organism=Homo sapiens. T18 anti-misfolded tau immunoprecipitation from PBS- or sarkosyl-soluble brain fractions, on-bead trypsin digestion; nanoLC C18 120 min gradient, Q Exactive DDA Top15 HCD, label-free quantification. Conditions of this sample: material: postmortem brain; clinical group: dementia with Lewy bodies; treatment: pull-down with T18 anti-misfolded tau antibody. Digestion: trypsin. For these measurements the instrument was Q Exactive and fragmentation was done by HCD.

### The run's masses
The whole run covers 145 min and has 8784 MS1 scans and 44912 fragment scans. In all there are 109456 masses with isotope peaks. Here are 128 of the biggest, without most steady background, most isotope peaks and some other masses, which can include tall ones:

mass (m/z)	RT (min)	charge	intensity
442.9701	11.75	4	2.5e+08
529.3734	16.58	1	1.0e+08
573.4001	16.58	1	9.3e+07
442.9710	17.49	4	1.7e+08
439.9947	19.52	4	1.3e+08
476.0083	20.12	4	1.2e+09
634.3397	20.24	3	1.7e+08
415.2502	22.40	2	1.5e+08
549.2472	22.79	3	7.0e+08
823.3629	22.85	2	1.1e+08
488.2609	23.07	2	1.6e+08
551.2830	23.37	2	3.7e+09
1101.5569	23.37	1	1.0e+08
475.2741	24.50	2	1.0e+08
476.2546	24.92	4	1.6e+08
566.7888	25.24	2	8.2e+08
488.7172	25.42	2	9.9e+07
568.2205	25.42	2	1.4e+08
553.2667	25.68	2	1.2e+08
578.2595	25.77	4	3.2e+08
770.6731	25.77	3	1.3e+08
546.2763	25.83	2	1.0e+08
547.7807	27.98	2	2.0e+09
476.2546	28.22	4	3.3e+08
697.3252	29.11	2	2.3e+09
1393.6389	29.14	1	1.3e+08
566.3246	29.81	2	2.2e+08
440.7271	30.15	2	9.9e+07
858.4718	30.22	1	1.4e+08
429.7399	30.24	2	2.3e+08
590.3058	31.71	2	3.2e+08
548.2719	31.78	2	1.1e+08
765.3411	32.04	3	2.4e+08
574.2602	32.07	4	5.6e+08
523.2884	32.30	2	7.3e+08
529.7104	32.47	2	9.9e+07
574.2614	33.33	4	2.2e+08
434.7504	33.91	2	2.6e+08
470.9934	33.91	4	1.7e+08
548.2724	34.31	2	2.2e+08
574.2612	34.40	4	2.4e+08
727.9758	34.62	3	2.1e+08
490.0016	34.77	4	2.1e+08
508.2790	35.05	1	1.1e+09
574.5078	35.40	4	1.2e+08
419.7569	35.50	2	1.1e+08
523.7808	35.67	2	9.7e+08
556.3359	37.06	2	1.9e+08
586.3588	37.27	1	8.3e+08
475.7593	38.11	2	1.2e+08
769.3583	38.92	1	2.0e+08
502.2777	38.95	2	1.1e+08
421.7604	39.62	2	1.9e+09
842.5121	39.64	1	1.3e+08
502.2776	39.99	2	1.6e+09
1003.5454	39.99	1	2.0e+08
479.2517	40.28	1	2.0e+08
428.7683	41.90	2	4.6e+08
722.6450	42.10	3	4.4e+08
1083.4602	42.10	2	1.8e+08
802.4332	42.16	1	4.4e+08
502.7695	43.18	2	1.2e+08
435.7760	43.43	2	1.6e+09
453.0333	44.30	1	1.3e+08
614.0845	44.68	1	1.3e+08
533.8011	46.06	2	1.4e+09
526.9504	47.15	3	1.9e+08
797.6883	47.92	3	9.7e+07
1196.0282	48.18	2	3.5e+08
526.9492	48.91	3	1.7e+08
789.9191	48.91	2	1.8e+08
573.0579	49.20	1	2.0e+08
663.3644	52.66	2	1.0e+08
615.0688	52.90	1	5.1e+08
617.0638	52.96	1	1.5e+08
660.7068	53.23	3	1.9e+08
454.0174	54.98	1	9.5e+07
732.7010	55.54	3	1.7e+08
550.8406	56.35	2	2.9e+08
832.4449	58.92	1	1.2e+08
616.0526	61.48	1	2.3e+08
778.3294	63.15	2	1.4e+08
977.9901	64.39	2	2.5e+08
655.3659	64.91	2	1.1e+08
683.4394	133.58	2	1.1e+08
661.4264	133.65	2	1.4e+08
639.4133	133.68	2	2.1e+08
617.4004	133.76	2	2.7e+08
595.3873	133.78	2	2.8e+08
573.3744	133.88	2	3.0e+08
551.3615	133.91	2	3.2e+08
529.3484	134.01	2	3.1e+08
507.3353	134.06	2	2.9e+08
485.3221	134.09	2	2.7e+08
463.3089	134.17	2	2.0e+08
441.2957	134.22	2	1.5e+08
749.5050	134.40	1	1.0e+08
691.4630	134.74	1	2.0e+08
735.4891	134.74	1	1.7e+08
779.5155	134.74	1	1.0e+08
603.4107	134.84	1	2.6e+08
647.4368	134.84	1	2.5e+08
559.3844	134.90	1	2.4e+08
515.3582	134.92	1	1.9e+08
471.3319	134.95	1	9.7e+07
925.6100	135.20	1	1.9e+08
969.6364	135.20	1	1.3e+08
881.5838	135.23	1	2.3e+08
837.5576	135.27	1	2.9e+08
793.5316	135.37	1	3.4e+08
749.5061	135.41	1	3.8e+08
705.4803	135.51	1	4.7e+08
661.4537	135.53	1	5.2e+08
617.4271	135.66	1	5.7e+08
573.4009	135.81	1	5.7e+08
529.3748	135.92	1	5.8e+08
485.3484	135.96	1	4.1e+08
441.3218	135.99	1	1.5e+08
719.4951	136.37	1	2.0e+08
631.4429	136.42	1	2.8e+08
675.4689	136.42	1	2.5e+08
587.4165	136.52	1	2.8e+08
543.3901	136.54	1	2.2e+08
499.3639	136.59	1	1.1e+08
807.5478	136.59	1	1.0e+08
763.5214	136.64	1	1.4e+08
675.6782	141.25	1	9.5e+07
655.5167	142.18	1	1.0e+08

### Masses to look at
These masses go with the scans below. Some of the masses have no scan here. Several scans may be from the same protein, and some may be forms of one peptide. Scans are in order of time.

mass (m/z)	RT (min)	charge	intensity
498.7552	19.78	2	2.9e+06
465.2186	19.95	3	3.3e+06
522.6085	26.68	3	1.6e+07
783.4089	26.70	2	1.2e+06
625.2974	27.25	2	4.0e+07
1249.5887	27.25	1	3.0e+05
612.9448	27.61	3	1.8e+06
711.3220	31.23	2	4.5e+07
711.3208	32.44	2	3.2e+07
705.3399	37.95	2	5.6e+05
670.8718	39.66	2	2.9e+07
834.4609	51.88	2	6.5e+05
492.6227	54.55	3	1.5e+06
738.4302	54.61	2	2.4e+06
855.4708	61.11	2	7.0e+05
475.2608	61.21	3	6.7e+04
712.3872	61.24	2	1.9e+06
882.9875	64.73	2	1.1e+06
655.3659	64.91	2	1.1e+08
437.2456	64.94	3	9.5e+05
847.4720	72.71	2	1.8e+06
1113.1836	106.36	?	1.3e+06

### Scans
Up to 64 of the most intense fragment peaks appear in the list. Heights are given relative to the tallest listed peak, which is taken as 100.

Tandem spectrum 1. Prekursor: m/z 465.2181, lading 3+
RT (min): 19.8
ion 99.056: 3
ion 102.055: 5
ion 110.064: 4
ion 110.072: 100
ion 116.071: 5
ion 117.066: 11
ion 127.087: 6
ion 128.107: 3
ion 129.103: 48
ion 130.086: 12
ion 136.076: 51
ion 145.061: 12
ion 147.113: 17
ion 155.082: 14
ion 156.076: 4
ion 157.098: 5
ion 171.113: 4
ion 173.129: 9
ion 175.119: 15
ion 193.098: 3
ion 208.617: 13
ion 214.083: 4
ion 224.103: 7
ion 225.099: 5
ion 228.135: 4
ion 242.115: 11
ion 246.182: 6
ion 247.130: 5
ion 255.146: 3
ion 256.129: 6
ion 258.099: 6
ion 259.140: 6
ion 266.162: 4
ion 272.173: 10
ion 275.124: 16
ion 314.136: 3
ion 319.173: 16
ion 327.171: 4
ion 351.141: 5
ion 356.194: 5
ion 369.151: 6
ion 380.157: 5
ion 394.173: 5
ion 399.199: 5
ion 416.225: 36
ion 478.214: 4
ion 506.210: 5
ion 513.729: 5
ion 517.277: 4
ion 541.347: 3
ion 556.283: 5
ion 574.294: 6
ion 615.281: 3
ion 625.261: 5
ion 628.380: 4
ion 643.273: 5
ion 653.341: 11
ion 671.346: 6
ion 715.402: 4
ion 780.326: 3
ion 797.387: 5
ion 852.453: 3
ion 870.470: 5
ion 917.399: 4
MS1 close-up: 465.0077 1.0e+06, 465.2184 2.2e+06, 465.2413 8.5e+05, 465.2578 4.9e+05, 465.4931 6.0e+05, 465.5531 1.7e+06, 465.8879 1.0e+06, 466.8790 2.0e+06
What it could be:
1) SGYSSPGSPGTPGSR, probability 0.99
From: Microtubule-associated protein tau (MAPT, P10636)
Fragment ions: imm(Y) = 136.076, y4 = 416.225, y3 = 319.173, y1 = 175.119, y4^2 = 208.617, b2 = 145.061, y7-H2O = 653.341, a2 = 117.066, int. SPG = 242.115, int. SPG-H2O = 224.103, y7 = 671.346, int. PGT = 256.129, y5^2 = 259.140, y6 = 574.294, y6-H2O = 556.283, y9-H2O = 797.387, y4-NH3 = 399.199, y7-H2O^2 = 327.171, y5 = 517.277

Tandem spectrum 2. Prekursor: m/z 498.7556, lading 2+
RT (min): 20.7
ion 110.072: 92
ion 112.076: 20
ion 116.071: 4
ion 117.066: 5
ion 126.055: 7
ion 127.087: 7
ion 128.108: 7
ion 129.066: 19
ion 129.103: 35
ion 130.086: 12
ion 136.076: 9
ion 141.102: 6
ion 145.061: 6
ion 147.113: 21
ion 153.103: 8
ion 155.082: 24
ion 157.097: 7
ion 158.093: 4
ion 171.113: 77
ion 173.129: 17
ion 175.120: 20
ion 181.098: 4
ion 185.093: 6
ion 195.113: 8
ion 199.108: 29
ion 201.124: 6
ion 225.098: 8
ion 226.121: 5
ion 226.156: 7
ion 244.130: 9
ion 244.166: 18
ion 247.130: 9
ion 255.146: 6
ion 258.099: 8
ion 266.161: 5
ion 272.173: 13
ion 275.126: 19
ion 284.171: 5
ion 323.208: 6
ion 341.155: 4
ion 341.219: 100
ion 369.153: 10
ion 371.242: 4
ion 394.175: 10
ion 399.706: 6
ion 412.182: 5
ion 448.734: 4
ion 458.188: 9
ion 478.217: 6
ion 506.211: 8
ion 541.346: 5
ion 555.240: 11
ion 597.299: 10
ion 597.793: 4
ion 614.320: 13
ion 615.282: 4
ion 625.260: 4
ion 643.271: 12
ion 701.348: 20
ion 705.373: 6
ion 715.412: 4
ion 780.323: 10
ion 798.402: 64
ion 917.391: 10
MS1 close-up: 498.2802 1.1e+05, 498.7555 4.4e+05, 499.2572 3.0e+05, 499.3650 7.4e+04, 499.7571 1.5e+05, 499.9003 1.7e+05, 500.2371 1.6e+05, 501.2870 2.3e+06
What it could be:
1) TPPSSGEPPK, probability 0.99
From: Microtubule-associated protein tau (MAPT, P10636)
Fragment ions: y3 = 341.219, a2 = 171.113, y8 = 798.402, y1-H2O = 129.103, b2 = 199.108, y1 = 147.113, y7 = 701.348, y2 = 244.166, y6 = 614.320, y1-NH3 = 130.086, int. PPSSGE = 555.240, int. PSSGE = 458.188, int. PP = 195.113, y2-H2O = 226.156, int. PS-CO = 157.097, y3-H2O = 323.208, y8^2 = 399.706, int. PS = 185.093, int. SG = 145.061, int. SG-CO = 117.066, b2-H2O = 181.098

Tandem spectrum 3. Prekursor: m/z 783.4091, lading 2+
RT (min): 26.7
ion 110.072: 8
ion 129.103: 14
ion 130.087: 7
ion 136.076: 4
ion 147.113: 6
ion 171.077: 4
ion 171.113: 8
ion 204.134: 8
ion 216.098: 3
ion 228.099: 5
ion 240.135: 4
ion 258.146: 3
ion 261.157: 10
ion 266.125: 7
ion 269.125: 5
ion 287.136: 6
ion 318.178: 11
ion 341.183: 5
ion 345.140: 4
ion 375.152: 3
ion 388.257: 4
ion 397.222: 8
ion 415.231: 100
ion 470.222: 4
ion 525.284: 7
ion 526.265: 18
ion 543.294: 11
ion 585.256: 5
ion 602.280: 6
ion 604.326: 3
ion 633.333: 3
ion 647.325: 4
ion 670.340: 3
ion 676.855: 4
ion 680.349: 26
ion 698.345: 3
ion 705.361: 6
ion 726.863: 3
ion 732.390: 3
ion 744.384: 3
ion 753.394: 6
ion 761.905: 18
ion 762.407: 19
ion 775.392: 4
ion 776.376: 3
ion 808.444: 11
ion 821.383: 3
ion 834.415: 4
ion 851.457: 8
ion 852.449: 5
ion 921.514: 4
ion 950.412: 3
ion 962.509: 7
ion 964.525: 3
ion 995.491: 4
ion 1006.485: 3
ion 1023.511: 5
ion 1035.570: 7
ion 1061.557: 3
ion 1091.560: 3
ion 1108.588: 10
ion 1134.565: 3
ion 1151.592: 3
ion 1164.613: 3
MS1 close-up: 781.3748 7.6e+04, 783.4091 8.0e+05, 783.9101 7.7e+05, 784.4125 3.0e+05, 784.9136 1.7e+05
What it could be:
1) IGSTENLK[+43.0058]HQPGGGK, probability 0.90
From: Microtubule-associated protein tau (MAPT, P10636)
Fragment ions: y5 = 415.231, y7 = 680.349, y6-NH3 = 526.265, y1-H2O = 129.103, y6 = 543.294, y4 = 318.178, y3 = 261.157, y2 = 204.134, b2 = 171.113, imm(H) = 110.072, y8 = 851.457, y1-NH3 = 130.087, int. HQ = 266.125, y1 = 147.113, b6 = 602.280, b6-NH3 = 585.256, int. PGGG = 269.125, b4-H2O = 341.183, b9 = 1023.511, b3-H2O = 240.135, int. TEN = 345.140, y8-NH3 = 834.415, b5-H2O = 470.222, b10 = 1151.592, y9 = 964.525, y13^2 = 698.345, b10-NH3 = 1134.565, b9-NH3 = 1006.485, y14^2 = 726.863, int. GSTE = 375.152, y10-NH3 = 1061.557, b3 = 258.146

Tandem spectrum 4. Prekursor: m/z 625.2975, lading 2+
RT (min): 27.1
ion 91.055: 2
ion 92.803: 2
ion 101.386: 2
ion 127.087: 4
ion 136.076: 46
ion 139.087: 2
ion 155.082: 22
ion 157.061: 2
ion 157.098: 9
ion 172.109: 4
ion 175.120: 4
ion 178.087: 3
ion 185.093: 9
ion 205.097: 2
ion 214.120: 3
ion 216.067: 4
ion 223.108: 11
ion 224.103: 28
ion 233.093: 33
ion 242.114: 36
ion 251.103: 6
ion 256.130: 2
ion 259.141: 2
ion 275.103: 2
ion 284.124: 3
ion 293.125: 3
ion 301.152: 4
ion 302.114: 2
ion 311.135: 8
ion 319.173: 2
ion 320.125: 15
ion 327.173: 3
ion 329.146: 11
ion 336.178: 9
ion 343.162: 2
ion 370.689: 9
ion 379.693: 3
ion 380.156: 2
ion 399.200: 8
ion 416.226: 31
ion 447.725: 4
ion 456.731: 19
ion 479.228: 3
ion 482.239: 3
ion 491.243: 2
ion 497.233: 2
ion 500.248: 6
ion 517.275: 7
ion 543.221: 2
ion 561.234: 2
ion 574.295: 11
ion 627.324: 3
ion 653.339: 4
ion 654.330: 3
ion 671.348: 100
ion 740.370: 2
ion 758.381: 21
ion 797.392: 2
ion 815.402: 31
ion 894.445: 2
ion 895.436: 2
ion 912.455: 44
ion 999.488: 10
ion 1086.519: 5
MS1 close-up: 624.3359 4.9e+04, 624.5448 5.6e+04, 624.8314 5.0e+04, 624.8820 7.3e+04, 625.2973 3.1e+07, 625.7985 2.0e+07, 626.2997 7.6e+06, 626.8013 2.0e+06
Compared with scan 1, this peptide measures about 144.05 Da lighter. Recurring here: scan 1's y1, y3, y4, y5, y6 and y7.
What it could be:
1) YSSPGSPGTPGSR, probability 0.99
From: Microtubule-associated protein tau (MAPT, P10636)
Fragment ions: y7 = 671.348, imm(Y) = 136.076, y10 = 912.455, int. SPG = 242.114, b2-H2O = 233.093, y4 = 416.226, y9 = 815.402, int. SPG-H2O = 224.103, int. PG = 155.082, y8 = 758.381, y10^2 = 456.731, b3-H2O = 320.125, int. SSPG = 329.146, y6 = 574.295, a2 = 223.108, y11 = 999.488, y7^2 = 336.178, int. SP-CO = 157.098, int. SP = 185.093, y8-H2O^2 = 370.689, y4-NH3 = 399.200, y5 = 517.275, b2 = 251.103, y11^2 = 500.248, y12 = 1086.519, y10-H2O^2 = 447.725, y1 = 175.120, y7-H2O = 653.339, int. PG-CO = 127.087, y8^2 = 379.693, y7-H2O^2 = 327.173, int. PGT = 256.130, y8-H2O = 740.370, y10-NH3 = 895.436, y11-H2O^2 = 491.243, int. PGSPGT = 497.233, y10-H2O = 894.445, y9-H2O = 797.392, b6-H2O = 561.234, y3 = 319.173, int. SPGT = 343.162

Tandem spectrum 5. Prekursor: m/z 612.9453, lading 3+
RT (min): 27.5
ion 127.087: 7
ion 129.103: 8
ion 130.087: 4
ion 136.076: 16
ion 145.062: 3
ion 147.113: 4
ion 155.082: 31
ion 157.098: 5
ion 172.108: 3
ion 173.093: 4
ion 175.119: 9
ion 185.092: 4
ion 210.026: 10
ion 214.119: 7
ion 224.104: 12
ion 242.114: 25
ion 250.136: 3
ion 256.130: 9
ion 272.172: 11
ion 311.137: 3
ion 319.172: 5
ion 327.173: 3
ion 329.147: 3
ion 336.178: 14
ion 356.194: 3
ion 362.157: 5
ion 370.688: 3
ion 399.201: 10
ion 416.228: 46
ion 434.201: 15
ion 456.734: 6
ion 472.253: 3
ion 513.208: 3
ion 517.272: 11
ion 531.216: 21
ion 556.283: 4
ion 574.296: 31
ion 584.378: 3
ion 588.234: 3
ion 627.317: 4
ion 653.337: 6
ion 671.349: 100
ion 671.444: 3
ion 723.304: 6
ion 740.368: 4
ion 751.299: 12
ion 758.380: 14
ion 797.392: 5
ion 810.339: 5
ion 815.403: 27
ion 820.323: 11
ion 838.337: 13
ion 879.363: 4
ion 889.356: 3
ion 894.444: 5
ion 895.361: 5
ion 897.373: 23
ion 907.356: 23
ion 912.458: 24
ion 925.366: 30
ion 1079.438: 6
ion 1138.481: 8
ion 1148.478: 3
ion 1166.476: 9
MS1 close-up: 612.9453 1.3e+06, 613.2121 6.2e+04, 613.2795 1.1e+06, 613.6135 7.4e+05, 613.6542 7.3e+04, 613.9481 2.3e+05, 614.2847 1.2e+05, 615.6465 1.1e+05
What it could be:
1) [+27.9949]-SGDRSGYSSPGSPGTPGSR, probability 0.45
2) SGDRS[+27.9949]GYSSPGSPGTPGSR, probability 0.25
3) S[+27.9949]GDRSGYSSPGSPGTPGSR, probability 0.10
The site of the modification is ambiguous.
From: Microtubule-associated protein tau (MAPT, P10636)
Fragment ions, assuming the first: y7 = 671.349, y4 = 416.228, y6 = 574.296, int. PG = 155.082, b9 = 925.366, y9 = 815.403, int. SPG = 242.114, y10 = 912.458, a9 = 897.373, b9-H2O = 907.356, b5 = 531.216, imm(Y) = 136.076, y7^2 = 336.178, y8 = 758.380, b8 = 838.337, b7 = 751.299, int. SPG-H2O = 224.104, b8-H2O = 820.323, y5 = 517.272, y4-NH3 = 399.201, y1 = 175.119, int. PGT = 256.130, b12 = 1166.476, a12 = 1138.481, int. PG-CO = 127.087, b11 = 1079.438, a7 = 723.304, y7-H2O = 653.337, y10^2 = 456.734, y9-H2O = 797.392, int. SP-CO = 157.098, a8 = 810.339, y3 = 319.172, y10-H2O = 894.444, y6-H2O = 556.283, int. SP = 185.092, y8-H2O = 740.368, a2 = 145.062, b6 = 588.234, y7-H2O^2 = 327.173, int. SSPG = 329.147, b12-H2O = 1148.478, y5-H2O^2 = 250.136, b5-H2O = 513.208, y8-H2O^2 = 370.688

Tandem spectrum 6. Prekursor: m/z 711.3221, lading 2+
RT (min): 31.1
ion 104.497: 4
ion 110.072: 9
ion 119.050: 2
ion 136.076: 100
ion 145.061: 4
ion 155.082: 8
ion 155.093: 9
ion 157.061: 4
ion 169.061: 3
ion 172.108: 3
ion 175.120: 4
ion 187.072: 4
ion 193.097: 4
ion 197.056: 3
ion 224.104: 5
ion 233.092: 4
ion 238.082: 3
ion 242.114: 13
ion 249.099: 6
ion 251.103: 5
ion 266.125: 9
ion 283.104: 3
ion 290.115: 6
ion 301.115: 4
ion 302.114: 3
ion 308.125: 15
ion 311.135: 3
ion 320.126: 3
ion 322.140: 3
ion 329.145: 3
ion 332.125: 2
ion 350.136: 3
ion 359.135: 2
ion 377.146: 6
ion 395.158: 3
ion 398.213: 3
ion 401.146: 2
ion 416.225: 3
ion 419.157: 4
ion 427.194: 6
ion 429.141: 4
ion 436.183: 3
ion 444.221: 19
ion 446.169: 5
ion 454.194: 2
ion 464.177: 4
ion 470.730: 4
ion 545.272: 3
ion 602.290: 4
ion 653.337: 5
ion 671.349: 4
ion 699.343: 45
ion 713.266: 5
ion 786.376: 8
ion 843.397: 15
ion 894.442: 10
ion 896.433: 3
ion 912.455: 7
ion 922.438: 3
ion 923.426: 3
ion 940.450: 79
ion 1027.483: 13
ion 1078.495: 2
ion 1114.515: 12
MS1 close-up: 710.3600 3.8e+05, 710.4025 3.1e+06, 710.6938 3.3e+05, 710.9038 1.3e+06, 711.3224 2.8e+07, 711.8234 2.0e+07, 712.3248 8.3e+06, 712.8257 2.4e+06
Against scan 1, this peptide measures about 28.00 Da heavier. Recurring here: scan 1's b2 and y1. Shifted by that mass: scan 1's y4 to 444.221, y5 to 545.272, y6 to 602.290, y7 to 699.343.
What it could be:
1) SGYSSPGSPGTPGS[+27.9949]R, probability 0.80
2) SGYSSPGSPGT[+27.9949]PGSR, probability 0.05
The site of the modification is ambiguous.
From: Microtubule-associated protein tau (MAPT, P10636)
Fragment ions, assuming the first: imm(Y) = 136.076, y10 = 940.450, y7 = 699.343, y4 = 444.221, b3 = 308.125, y9 = 843.397, int. SPG = 242.114, y11 = 1027.483, y12 = 1114.515, int. PG = 155.082, y8 = 786.376, b3-H2O = 290.115, y4-NH3 = 427.194, b4-H2O = 377.146, int. YS = 251.103, int. SPG-H2O = 224.104, b5-H2O = 464.177, b2 = 145.061, y6 = 602.290, int. YS-H2O = 233.092, y10^2 = 470.730, y1 = 175.120, b4 = 395.158, int. SSPG = 329.145, y5 = 545.272, y10-NH3 = 923.426, y10-H2O = 922.438

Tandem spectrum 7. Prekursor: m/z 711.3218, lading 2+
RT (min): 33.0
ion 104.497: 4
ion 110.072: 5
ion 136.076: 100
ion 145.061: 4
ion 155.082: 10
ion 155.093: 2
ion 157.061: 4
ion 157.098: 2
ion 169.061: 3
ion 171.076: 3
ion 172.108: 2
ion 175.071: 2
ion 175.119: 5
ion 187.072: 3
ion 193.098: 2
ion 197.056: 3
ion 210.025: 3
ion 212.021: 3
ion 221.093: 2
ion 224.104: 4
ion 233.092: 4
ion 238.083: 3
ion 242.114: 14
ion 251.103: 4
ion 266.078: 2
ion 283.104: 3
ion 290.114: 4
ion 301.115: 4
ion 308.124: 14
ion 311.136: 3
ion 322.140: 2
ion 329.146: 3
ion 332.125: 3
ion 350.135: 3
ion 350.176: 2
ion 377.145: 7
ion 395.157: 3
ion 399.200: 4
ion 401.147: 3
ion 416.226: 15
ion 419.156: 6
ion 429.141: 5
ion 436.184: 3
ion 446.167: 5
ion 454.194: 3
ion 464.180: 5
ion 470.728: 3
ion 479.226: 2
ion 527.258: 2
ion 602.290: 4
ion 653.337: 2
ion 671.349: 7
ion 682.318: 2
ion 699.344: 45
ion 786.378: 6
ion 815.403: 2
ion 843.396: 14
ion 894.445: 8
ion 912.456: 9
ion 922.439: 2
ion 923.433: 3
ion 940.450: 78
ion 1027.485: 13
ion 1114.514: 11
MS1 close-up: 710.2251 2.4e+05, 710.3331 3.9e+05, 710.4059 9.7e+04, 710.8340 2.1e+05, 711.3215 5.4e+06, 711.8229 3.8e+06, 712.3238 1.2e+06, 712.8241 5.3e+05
Against scan 1, this peptide measures about 28.00 Da heavier. The peaks in common include scan 1's b2, y1 and y4. Moved by the same mass: scan 1's y6 to 602.290, y7 to 699.344.
What it could be:
1) SGYSSPGSPGT[+27.9949]PGSR, probability 0.90
From: Microtubule-associated protein tau (MAPT, P10636)
Fragment ions: imm(Y) = 136.076, y10 = 940.450, y7 = 699.344, y4 = 416.226, y9 = 843.396, b3 = 308.124, int. SPG = 242.114, y11 = 1027.485, y12 = 1114.514, int. PG = 155.082, b4-H2O = 377.145, y8 = 786.378, b5-H2O = 464.180, y1 = 175.119, y4-NH3 = 399.200, int. SPG-H2O = 224.104, y6 = 602.290, int. YS-H2O = 233.092, b2 = 145.061, int. SS-H2O = 157.061, int. YS = 251.103, b3-H2O = 290.114, y10^2 = 470.728, b4 = 395.157, int. GT[+27.9949] = 187.072, int. SSPG = 329.146, int. GT[+27.9949]-H2O = 169.061, y7-NH3 = 682.318, y10-H2O = 922.439, int. SS = 175.071, y5-H2O = 527.258, int. GY = 221.093, int. GY-CO = 193.098, y7^2 = 350.176

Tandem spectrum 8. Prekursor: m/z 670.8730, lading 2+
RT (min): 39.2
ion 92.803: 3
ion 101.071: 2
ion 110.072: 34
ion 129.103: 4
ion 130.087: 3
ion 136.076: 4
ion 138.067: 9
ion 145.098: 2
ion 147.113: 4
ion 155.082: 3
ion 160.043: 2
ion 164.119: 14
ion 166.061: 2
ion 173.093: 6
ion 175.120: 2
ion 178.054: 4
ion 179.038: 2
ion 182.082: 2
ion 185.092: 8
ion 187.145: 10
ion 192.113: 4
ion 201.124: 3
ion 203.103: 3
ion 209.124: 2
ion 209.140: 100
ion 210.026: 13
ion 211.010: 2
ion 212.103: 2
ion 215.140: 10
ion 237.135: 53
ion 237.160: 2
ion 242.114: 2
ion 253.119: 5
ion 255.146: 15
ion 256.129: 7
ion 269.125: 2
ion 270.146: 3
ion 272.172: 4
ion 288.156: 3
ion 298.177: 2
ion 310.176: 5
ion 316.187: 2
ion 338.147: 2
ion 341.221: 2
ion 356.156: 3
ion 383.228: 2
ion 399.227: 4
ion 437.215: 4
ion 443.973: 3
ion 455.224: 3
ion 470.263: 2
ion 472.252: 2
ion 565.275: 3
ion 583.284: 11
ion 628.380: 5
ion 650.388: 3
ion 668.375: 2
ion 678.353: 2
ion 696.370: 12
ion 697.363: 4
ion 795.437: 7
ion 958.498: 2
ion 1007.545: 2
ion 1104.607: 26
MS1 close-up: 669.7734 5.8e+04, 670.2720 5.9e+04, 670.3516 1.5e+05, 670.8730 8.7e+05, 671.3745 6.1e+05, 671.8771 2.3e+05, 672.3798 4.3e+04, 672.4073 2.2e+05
What it could be:
1) HVPGGGSVQIVYK, probability 0.60
From: Microtubule-associated protein tau (MAPT, P10636), if the peptide is right
Fragment ions: a2 = 209.140, b2 = 237.135, imm(H) = 110.072, y11 = 1104.607, y2 = 310.176, y1 = 147.113, imm(Y) = 136.076, y1-H2O = 129.103, y5 = 650.388, int. PG = 155.082, int. PGGGSV = 455.224, y1-NH3 = 130.087, int. PGGGS = 356.156, int. PGGG = 269.125, imm(Q) = 101.071, y10 = 1007.545, int. PGG = 212.103, int. VQI = 341.221

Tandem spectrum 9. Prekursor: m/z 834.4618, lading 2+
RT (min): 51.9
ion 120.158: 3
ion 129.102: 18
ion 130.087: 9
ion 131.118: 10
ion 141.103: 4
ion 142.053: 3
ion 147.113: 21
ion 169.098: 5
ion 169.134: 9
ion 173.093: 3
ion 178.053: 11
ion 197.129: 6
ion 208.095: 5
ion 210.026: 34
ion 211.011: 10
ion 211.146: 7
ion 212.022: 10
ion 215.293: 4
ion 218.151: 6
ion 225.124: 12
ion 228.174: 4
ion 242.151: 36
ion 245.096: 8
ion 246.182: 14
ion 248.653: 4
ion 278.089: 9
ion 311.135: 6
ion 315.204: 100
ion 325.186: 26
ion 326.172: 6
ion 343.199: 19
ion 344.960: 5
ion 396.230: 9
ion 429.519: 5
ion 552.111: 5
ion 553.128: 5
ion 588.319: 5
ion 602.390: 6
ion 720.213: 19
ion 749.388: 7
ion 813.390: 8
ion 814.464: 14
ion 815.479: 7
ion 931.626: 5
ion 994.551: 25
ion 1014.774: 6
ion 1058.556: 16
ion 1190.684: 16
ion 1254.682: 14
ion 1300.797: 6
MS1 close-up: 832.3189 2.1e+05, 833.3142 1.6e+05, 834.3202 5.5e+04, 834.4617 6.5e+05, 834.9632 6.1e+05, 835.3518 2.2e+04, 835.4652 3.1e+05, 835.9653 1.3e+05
What it could be:
1) LQTAPVPM[+15.9949]PDLKN[+0.9840]VK, probability 0.98
From: Microtubule-associated protein tau (MAPT, P10636)
Fragment ions: a3 = 315.204, b2 = 242.151, b3-H2O = 325.186, y1 = 147.113, b3 = 343.199, y1-H2O = 129.102, y9 = 1058.556, y11-CH4SO = 1190.684, y2 = 246.182, y11 = 1254.682, y7 = 814.464, b2-NH3 = 225.124, b4-H2O = 396.230, int. PV-CO = 169.134, y1-NH3 = 130.087, int. PM[+15.9949] = 245.096, b3-NH3 = 326.172, int. PV = 197.129, y5 = 602.390, int. AP = 169.098, y2-H2O = 228.174, int. AP-CO = 141.103, int. TA = 173.093

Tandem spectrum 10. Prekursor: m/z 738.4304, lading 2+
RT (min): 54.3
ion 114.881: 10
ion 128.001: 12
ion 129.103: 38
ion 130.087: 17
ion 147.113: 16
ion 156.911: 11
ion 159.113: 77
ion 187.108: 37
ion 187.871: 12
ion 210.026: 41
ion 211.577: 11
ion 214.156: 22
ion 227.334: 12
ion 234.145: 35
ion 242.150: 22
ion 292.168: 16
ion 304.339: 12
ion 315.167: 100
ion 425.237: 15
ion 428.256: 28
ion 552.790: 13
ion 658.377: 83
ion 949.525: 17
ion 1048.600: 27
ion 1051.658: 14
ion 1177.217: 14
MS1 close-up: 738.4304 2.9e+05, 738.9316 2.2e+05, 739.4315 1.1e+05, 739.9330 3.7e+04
What it could be:
1) SVQIVYKPVDLSK, probability 0.99
From: Microtubule-associated protein tau (MAPT, P10636)
Fragment ions: b3 = 315.167, y6 = 658.377, a2 = 159.113, y1-H2O = 129.103, b2 = 187.108, y2 = 234.145, b4 = 428.256, y9 = 1048.600, int. QI-CO = 214.156, int. QI = 242.150, y1-NH3 = 130.087, y8 = 949.525, y1 = 147.113, int. YK = 292.168, int. PVDL = 425.237

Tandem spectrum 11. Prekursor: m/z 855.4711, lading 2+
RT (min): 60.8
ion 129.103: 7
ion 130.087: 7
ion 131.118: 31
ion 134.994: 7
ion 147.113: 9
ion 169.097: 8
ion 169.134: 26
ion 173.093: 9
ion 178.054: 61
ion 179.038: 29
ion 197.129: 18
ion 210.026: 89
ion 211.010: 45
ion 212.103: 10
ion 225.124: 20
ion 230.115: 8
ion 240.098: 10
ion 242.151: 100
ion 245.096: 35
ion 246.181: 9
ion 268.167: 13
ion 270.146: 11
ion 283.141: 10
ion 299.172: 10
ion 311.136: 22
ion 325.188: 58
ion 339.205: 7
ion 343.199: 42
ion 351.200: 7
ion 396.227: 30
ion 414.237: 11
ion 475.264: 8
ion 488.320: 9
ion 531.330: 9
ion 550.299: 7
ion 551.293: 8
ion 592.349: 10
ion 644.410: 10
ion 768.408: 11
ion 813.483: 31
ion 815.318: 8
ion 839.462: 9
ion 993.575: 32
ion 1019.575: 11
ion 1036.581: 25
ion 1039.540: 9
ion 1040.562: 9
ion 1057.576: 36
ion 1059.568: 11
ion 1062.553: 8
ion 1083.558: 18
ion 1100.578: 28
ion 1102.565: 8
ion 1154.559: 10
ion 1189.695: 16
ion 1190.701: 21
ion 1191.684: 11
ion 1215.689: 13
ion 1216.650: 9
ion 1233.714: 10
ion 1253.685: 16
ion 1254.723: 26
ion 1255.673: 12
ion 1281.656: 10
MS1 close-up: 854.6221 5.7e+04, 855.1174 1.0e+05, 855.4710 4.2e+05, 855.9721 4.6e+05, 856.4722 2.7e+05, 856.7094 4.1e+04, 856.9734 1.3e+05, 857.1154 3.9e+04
Against scan 9, the neutral mass is about 42.02 Da heavier. The peaks in common include that scan's b2, b3, y1 and y2. Moved by the same mass: that scan's y5 to 644.410, y9 to 1100.578.
What it could be:
1) LQTAPVPM[+15.9949]PDLK[+43.0058]NVK, probability 0.85
From: Microtubule-associated protein tau (MAPT, P10636)
Fragment ions: b2 = 242.151, b3-H2O = 325.188, b3 = 343.199, b4-H2O = 396.227, y9 = 1100.578, y9-CH4SO = 1036.581, b2-NH3 = 225.124, y9-NH3 = 1083.558, int. APV = 268.167, b4 = 414.237, int. TAP = 270.146, y5 = 644.410, b6-H2O = 592.349, y4 = 531.330, y1 = 147.113, y2 = 246.181, y7-NH3 = 839.462, y1-H2O = 129.103, y1-NH3 = 130.087

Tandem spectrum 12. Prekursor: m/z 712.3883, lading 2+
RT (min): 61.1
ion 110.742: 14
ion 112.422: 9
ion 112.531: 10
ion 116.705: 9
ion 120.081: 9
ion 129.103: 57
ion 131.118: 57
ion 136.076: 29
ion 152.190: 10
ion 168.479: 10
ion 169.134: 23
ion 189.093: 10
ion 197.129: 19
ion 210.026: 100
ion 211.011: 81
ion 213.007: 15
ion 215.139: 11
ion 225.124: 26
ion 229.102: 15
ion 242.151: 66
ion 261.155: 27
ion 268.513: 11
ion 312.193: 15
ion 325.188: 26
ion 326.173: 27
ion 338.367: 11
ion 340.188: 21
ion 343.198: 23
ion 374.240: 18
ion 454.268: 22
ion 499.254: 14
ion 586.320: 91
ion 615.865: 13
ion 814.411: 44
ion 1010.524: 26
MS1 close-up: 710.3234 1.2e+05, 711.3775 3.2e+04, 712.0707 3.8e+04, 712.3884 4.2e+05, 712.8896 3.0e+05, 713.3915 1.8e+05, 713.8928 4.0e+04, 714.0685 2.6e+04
Compared with scan 9, the neutral mass is about 244.15 Da lighter. Recurring here: that scan's b2 and b3. Moved by the same mass: that scan's y9 to 814.411 (y7 here), y11 to 1010.524 (y9 here).
What it could be:
1) LQTAPVPMPDLKN, probability 0.99
From: Microtubule-associated protein tau (MAPT, P10636)
Fragment ions: y5 = 586.320, b2 = 242.151, y7 = 814.411, b3-NH3 = 326.173, y2 = 261.155, y9 = 1010.524, b2-NH3 = 225.124, b3-H2O = 325.188, b3 = 343.198, int. PDLK = 454.268, y3 = 374.240

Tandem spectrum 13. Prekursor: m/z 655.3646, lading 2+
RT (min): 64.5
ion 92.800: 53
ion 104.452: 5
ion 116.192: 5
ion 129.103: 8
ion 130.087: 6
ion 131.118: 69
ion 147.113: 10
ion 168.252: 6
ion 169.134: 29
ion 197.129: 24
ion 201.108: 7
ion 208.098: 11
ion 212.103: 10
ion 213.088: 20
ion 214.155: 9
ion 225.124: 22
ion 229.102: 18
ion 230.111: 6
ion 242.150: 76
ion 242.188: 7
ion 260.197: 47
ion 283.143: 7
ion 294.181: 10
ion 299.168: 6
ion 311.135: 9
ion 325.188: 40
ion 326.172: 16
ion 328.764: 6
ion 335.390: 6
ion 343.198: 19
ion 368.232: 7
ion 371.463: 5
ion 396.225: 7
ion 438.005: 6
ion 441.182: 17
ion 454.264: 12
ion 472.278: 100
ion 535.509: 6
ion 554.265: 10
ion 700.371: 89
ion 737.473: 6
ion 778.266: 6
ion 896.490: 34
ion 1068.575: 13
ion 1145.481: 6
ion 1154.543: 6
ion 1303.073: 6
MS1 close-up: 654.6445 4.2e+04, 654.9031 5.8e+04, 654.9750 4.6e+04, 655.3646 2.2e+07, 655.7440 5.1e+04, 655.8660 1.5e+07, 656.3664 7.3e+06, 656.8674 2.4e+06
Relative to scan 12, this peptide measures about 114.05 Da lighter. Shared peaks include scan 12's b2 and b3. Moved by the same mass: that scan's y2 to 147.113 (y1 here), y3 to 260.197 (y2 here), y5 to 472.278 (y4 here), y7 to 700.371 (y6 here), y9 to 896.490 (y8 here).
What it could be:
1) LQTAPVPMPDLK, probability 0.99
From: Microtubule-associated protein tau (MAPT, P10636)
Fragment ions: y4 = 472.278, y6 = 700.371, b2 = 242.150, y2 = 260.197, b3-H2O = 325.188, y8 = 896.490, int. PV-CO = 169.134, int. PV = 197.129, b2-NH3 = 225.124, int. PD = 213.088, b3 = 343.198, int. PM = 229.102, int. PMPD = 441.182, b3-NH3 = 326.172, y10 = 1068.575, y4-H2O = 454.264, int. PMPDL = 554.265, int. PVP = 294.181, y1 = 147.113, a2 = 214.155, y1-H2O = 129.103, y2-H2O = 242.188, b4-H2O = 396.225, int. PM-CO = 201.108, y1-NH3 = 130.087

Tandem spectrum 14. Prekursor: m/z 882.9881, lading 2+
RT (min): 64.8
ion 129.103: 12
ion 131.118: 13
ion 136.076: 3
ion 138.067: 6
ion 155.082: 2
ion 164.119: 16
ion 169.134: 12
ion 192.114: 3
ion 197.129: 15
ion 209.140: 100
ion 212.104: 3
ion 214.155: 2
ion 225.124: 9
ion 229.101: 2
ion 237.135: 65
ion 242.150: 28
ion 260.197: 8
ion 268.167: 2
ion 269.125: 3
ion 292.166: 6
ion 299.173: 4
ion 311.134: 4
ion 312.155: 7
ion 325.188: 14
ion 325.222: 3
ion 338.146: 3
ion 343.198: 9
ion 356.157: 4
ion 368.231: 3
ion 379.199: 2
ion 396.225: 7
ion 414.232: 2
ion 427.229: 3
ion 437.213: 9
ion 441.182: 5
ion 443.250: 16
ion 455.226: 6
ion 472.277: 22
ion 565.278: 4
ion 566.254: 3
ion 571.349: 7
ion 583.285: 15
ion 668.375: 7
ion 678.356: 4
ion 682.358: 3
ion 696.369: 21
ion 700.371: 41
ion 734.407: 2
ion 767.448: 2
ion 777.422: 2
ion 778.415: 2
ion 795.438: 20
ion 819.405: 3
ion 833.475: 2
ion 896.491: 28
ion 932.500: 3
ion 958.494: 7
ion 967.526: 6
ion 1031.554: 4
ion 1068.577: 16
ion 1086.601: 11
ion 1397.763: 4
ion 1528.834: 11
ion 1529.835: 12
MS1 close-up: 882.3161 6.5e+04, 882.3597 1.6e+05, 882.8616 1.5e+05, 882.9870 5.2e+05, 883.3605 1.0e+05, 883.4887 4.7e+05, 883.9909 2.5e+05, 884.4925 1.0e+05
What it could be:
1) HVPGGGSVQIVYKPVDL, probability 0.80
From: Microtubule-associated protein tau (MAPT, P10636), if the peptide is right
Fragment ions: a2 = 209.140, b2 = 237.135, y4 = 443.250, y15 iso1 = 1529.835, y15 = 1528.834, y5 = 571.349, int. PVD = 312.155, int. PGGGSV = 455.226, int. PGGGS = 356.157, b11 = 1031.554, int. PGG = 212.104, b10 = 932.500, int. PGGG = 269.125, imm(Y) = 136.076, b9 = 819.405, int. KPV = 325.222, y7 = 833.475, y6 = 734.407

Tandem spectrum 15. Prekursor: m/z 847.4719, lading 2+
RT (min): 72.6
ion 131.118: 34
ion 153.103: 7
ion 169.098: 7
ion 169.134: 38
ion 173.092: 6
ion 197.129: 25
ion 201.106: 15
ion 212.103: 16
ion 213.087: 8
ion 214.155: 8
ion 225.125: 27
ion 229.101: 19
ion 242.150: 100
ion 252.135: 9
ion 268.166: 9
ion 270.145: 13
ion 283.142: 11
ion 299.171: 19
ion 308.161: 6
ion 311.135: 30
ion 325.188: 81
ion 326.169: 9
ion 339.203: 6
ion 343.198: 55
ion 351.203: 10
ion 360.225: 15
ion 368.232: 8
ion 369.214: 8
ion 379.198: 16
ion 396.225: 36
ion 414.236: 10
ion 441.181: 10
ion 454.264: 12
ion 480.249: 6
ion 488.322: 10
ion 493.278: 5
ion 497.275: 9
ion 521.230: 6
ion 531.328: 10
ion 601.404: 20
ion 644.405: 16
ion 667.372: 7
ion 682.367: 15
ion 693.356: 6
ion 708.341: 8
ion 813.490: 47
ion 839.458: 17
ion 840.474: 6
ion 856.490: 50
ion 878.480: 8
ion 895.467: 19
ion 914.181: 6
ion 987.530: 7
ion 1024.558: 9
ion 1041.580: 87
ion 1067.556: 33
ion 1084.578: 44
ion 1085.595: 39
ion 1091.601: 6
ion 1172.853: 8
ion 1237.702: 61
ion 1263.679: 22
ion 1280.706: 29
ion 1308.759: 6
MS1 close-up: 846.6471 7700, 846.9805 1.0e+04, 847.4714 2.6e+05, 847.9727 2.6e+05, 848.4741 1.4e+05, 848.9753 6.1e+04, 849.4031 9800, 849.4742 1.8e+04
Compared with scan 11, the neutral mass is about 16.00 Da lighter. The peaks in common include scan 11's b2, b3, b4, y4 and y5. Shifted by that mass: scan 11's y9 to 1084.578.
What it could be:
1) LQTAPVPMPDLK[+43.0058]NVK, probability 0.85
From: Microtubule-associated protein tau (MAPT, P10636)
Fragment ions: b2 = 242.150, b3-H2O = 325.188, b3 = 343.198, y7 = 856.490, y9 = 1084.578, int. PV-CO = 169.134, b4-H2O = 396.225, y9-NH3 = 1067.556, y11 = 1280.706, b2-NH3 = 225.125, int. PV = 197.129, y11-NH3 = 1263.679, int. PM = 229.101, y7-NH3 = 839.458, y5 = 644.405, int. PM-CO = 201.106, y3 = 360.225, int. TAP = 270.145, b4 = 414.236, int. PMPD = 441.181, y4 = 531.328, b3-NH3 = 326.169, int. PDLK[+43.0058] = 497.275, int. APV = 268.166, int. TAP-H2O = 252.135, int. PD = 213.087, a2 = 214.155, int. TAPV = 369.214, int. AP = 169.098, y12-H2O^2 = 667.372, y8 = 987.530, int. TA = 173.092, b5-H2O = 493.278

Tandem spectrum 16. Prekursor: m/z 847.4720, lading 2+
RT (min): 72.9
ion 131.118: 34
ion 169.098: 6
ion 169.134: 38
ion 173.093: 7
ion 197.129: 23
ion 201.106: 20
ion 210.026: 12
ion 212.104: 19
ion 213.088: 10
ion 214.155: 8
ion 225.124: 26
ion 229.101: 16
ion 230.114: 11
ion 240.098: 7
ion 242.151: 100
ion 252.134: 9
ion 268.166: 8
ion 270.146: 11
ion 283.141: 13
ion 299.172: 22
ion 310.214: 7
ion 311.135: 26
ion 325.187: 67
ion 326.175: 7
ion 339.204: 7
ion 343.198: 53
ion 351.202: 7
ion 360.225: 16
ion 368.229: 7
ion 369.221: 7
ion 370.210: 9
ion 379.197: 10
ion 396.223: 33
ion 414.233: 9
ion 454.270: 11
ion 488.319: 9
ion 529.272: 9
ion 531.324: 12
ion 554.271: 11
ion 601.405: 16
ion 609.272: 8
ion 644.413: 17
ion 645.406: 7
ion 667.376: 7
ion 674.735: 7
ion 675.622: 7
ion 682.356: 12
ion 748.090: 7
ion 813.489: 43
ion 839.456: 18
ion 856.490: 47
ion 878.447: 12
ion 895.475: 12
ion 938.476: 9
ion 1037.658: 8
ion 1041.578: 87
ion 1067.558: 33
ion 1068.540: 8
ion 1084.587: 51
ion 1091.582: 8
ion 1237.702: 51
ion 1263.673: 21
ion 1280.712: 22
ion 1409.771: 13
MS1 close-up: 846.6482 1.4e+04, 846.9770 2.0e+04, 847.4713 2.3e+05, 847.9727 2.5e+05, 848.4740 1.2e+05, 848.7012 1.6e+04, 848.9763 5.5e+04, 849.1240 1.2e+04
Same precursor as scan 15 and at about the same time. Shared peaks include that scan's b3, b4, y3, y4, y5, y7, y9 and y11.
What it could be:
1) LQTAPVPMPDLK[+43.0058]NVK, probability 0.85
2) LQTAPVPMPDLKNVK[+43.0058], probability 0.05
The site of the modification is ambiguous.
From: Microtubule-associated protein tau (MAPT, P10636)
Fragment ions, assuming the first: b2 = 242.151, b3-H2O = 325.187, b3 = 343.198, y9 = 1084.587, y7 = 856.490, int. PV-CO = 169.134, y9-NH3 = 1067.558, b4-H2O = 396.223, b2-NH3 = 225.124, int. PV = 197.129, y11 = 1280.712, y11-NH3 = 1263.673, int. PM-CO = 201.106, int. QT-H2O = 212.104, y7-NH3 = 839.456, y5 = 644.413, int. PM = 229.101, y3 = 360.225, y4 = 531.324, int. TAP = 270.146, int. QT = 230.114, int. PD = 213.088, int. TAP-H2O = 252.134, b4 = 414.233, int. APV = 268.166, a2 = 214.155, b3-NH3 = 326.175, int. TA = 173.093, y12-H2O^2 = 667.376, int. AP = 169.098

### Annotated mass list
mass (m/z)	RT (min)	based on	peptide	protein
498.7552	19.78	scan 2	TPPSSGEPPK	MAPT
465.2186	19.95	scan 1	SGYSSPGSPGTPGSR	MAPT
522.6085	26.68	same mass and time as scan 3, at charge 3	IGSTENLK[+43.0058]HQPGGGK	MAPT
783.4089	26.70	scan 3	IGSTENLK[+43.0058]HQPGGGK	MAPT
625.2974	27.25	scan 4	YSSPGSPGTPGSR	MAPT
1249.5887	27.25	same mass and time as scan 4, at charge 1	YSSPGSPGTPGSR	MAPT
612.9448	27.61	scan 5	[+27.9949]-SGDRSGYSSPGSPGTPGSR (site uncertain)	MAPT
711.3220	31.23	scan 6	SGYSSPGSPGTPGS[+27.9949]R (site uncertain)	MAPT
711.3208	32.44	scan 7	SGYSSPGSPGT[+27.9949]PGSR	MAPT
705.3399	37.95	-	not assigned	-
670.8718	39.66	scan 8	HVPGGGSVQIVYK (uncertain)	MAPT, if the peptide is right
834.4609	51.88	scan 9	LQTAPVPM[+15.9949]PDLKN[+0.9840]VK	MAPT
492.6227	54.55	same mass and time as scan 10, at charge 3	SVQIVYKPVDLSK	MAPT
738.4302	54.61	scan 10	SVQIVYKPVDLSK	MAPT
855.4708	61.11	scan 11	LQTAPVPM[+15.9949]PDLK[+43.0058]NVK	MAPT
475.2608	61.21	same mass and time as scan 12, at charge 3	LQTAPVPMPDLKN	MAPT
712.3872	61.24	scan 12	LQTAPVPMPDLKN	MAPT
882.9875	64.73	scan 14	HVPGGGSVQIVYKPVDL (uncertain)	MAPT, if the peptide is right
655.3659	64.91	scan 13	LQTAPVPMPDLK	MAPT
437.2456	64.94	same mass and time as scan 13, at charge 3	LQTAPVPMPDLK	MAPT
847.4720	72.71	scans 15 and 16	LQTAPVPMPDLK[+43.0058]NVK	MAPT
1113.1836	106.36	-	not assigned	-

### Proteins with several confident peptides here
- Scans 1, 2, 3, 4, 5, 6, 7, 9, 10, 11, 12, 13, 15 and 16: 9 peptides of Microtubule-associated protein tau (MAPT, P10636). These scans cover residues 498-526, 560-574, 577-591 and 622-634 of its 758 residues. Scans 8 and 14 may belong here too.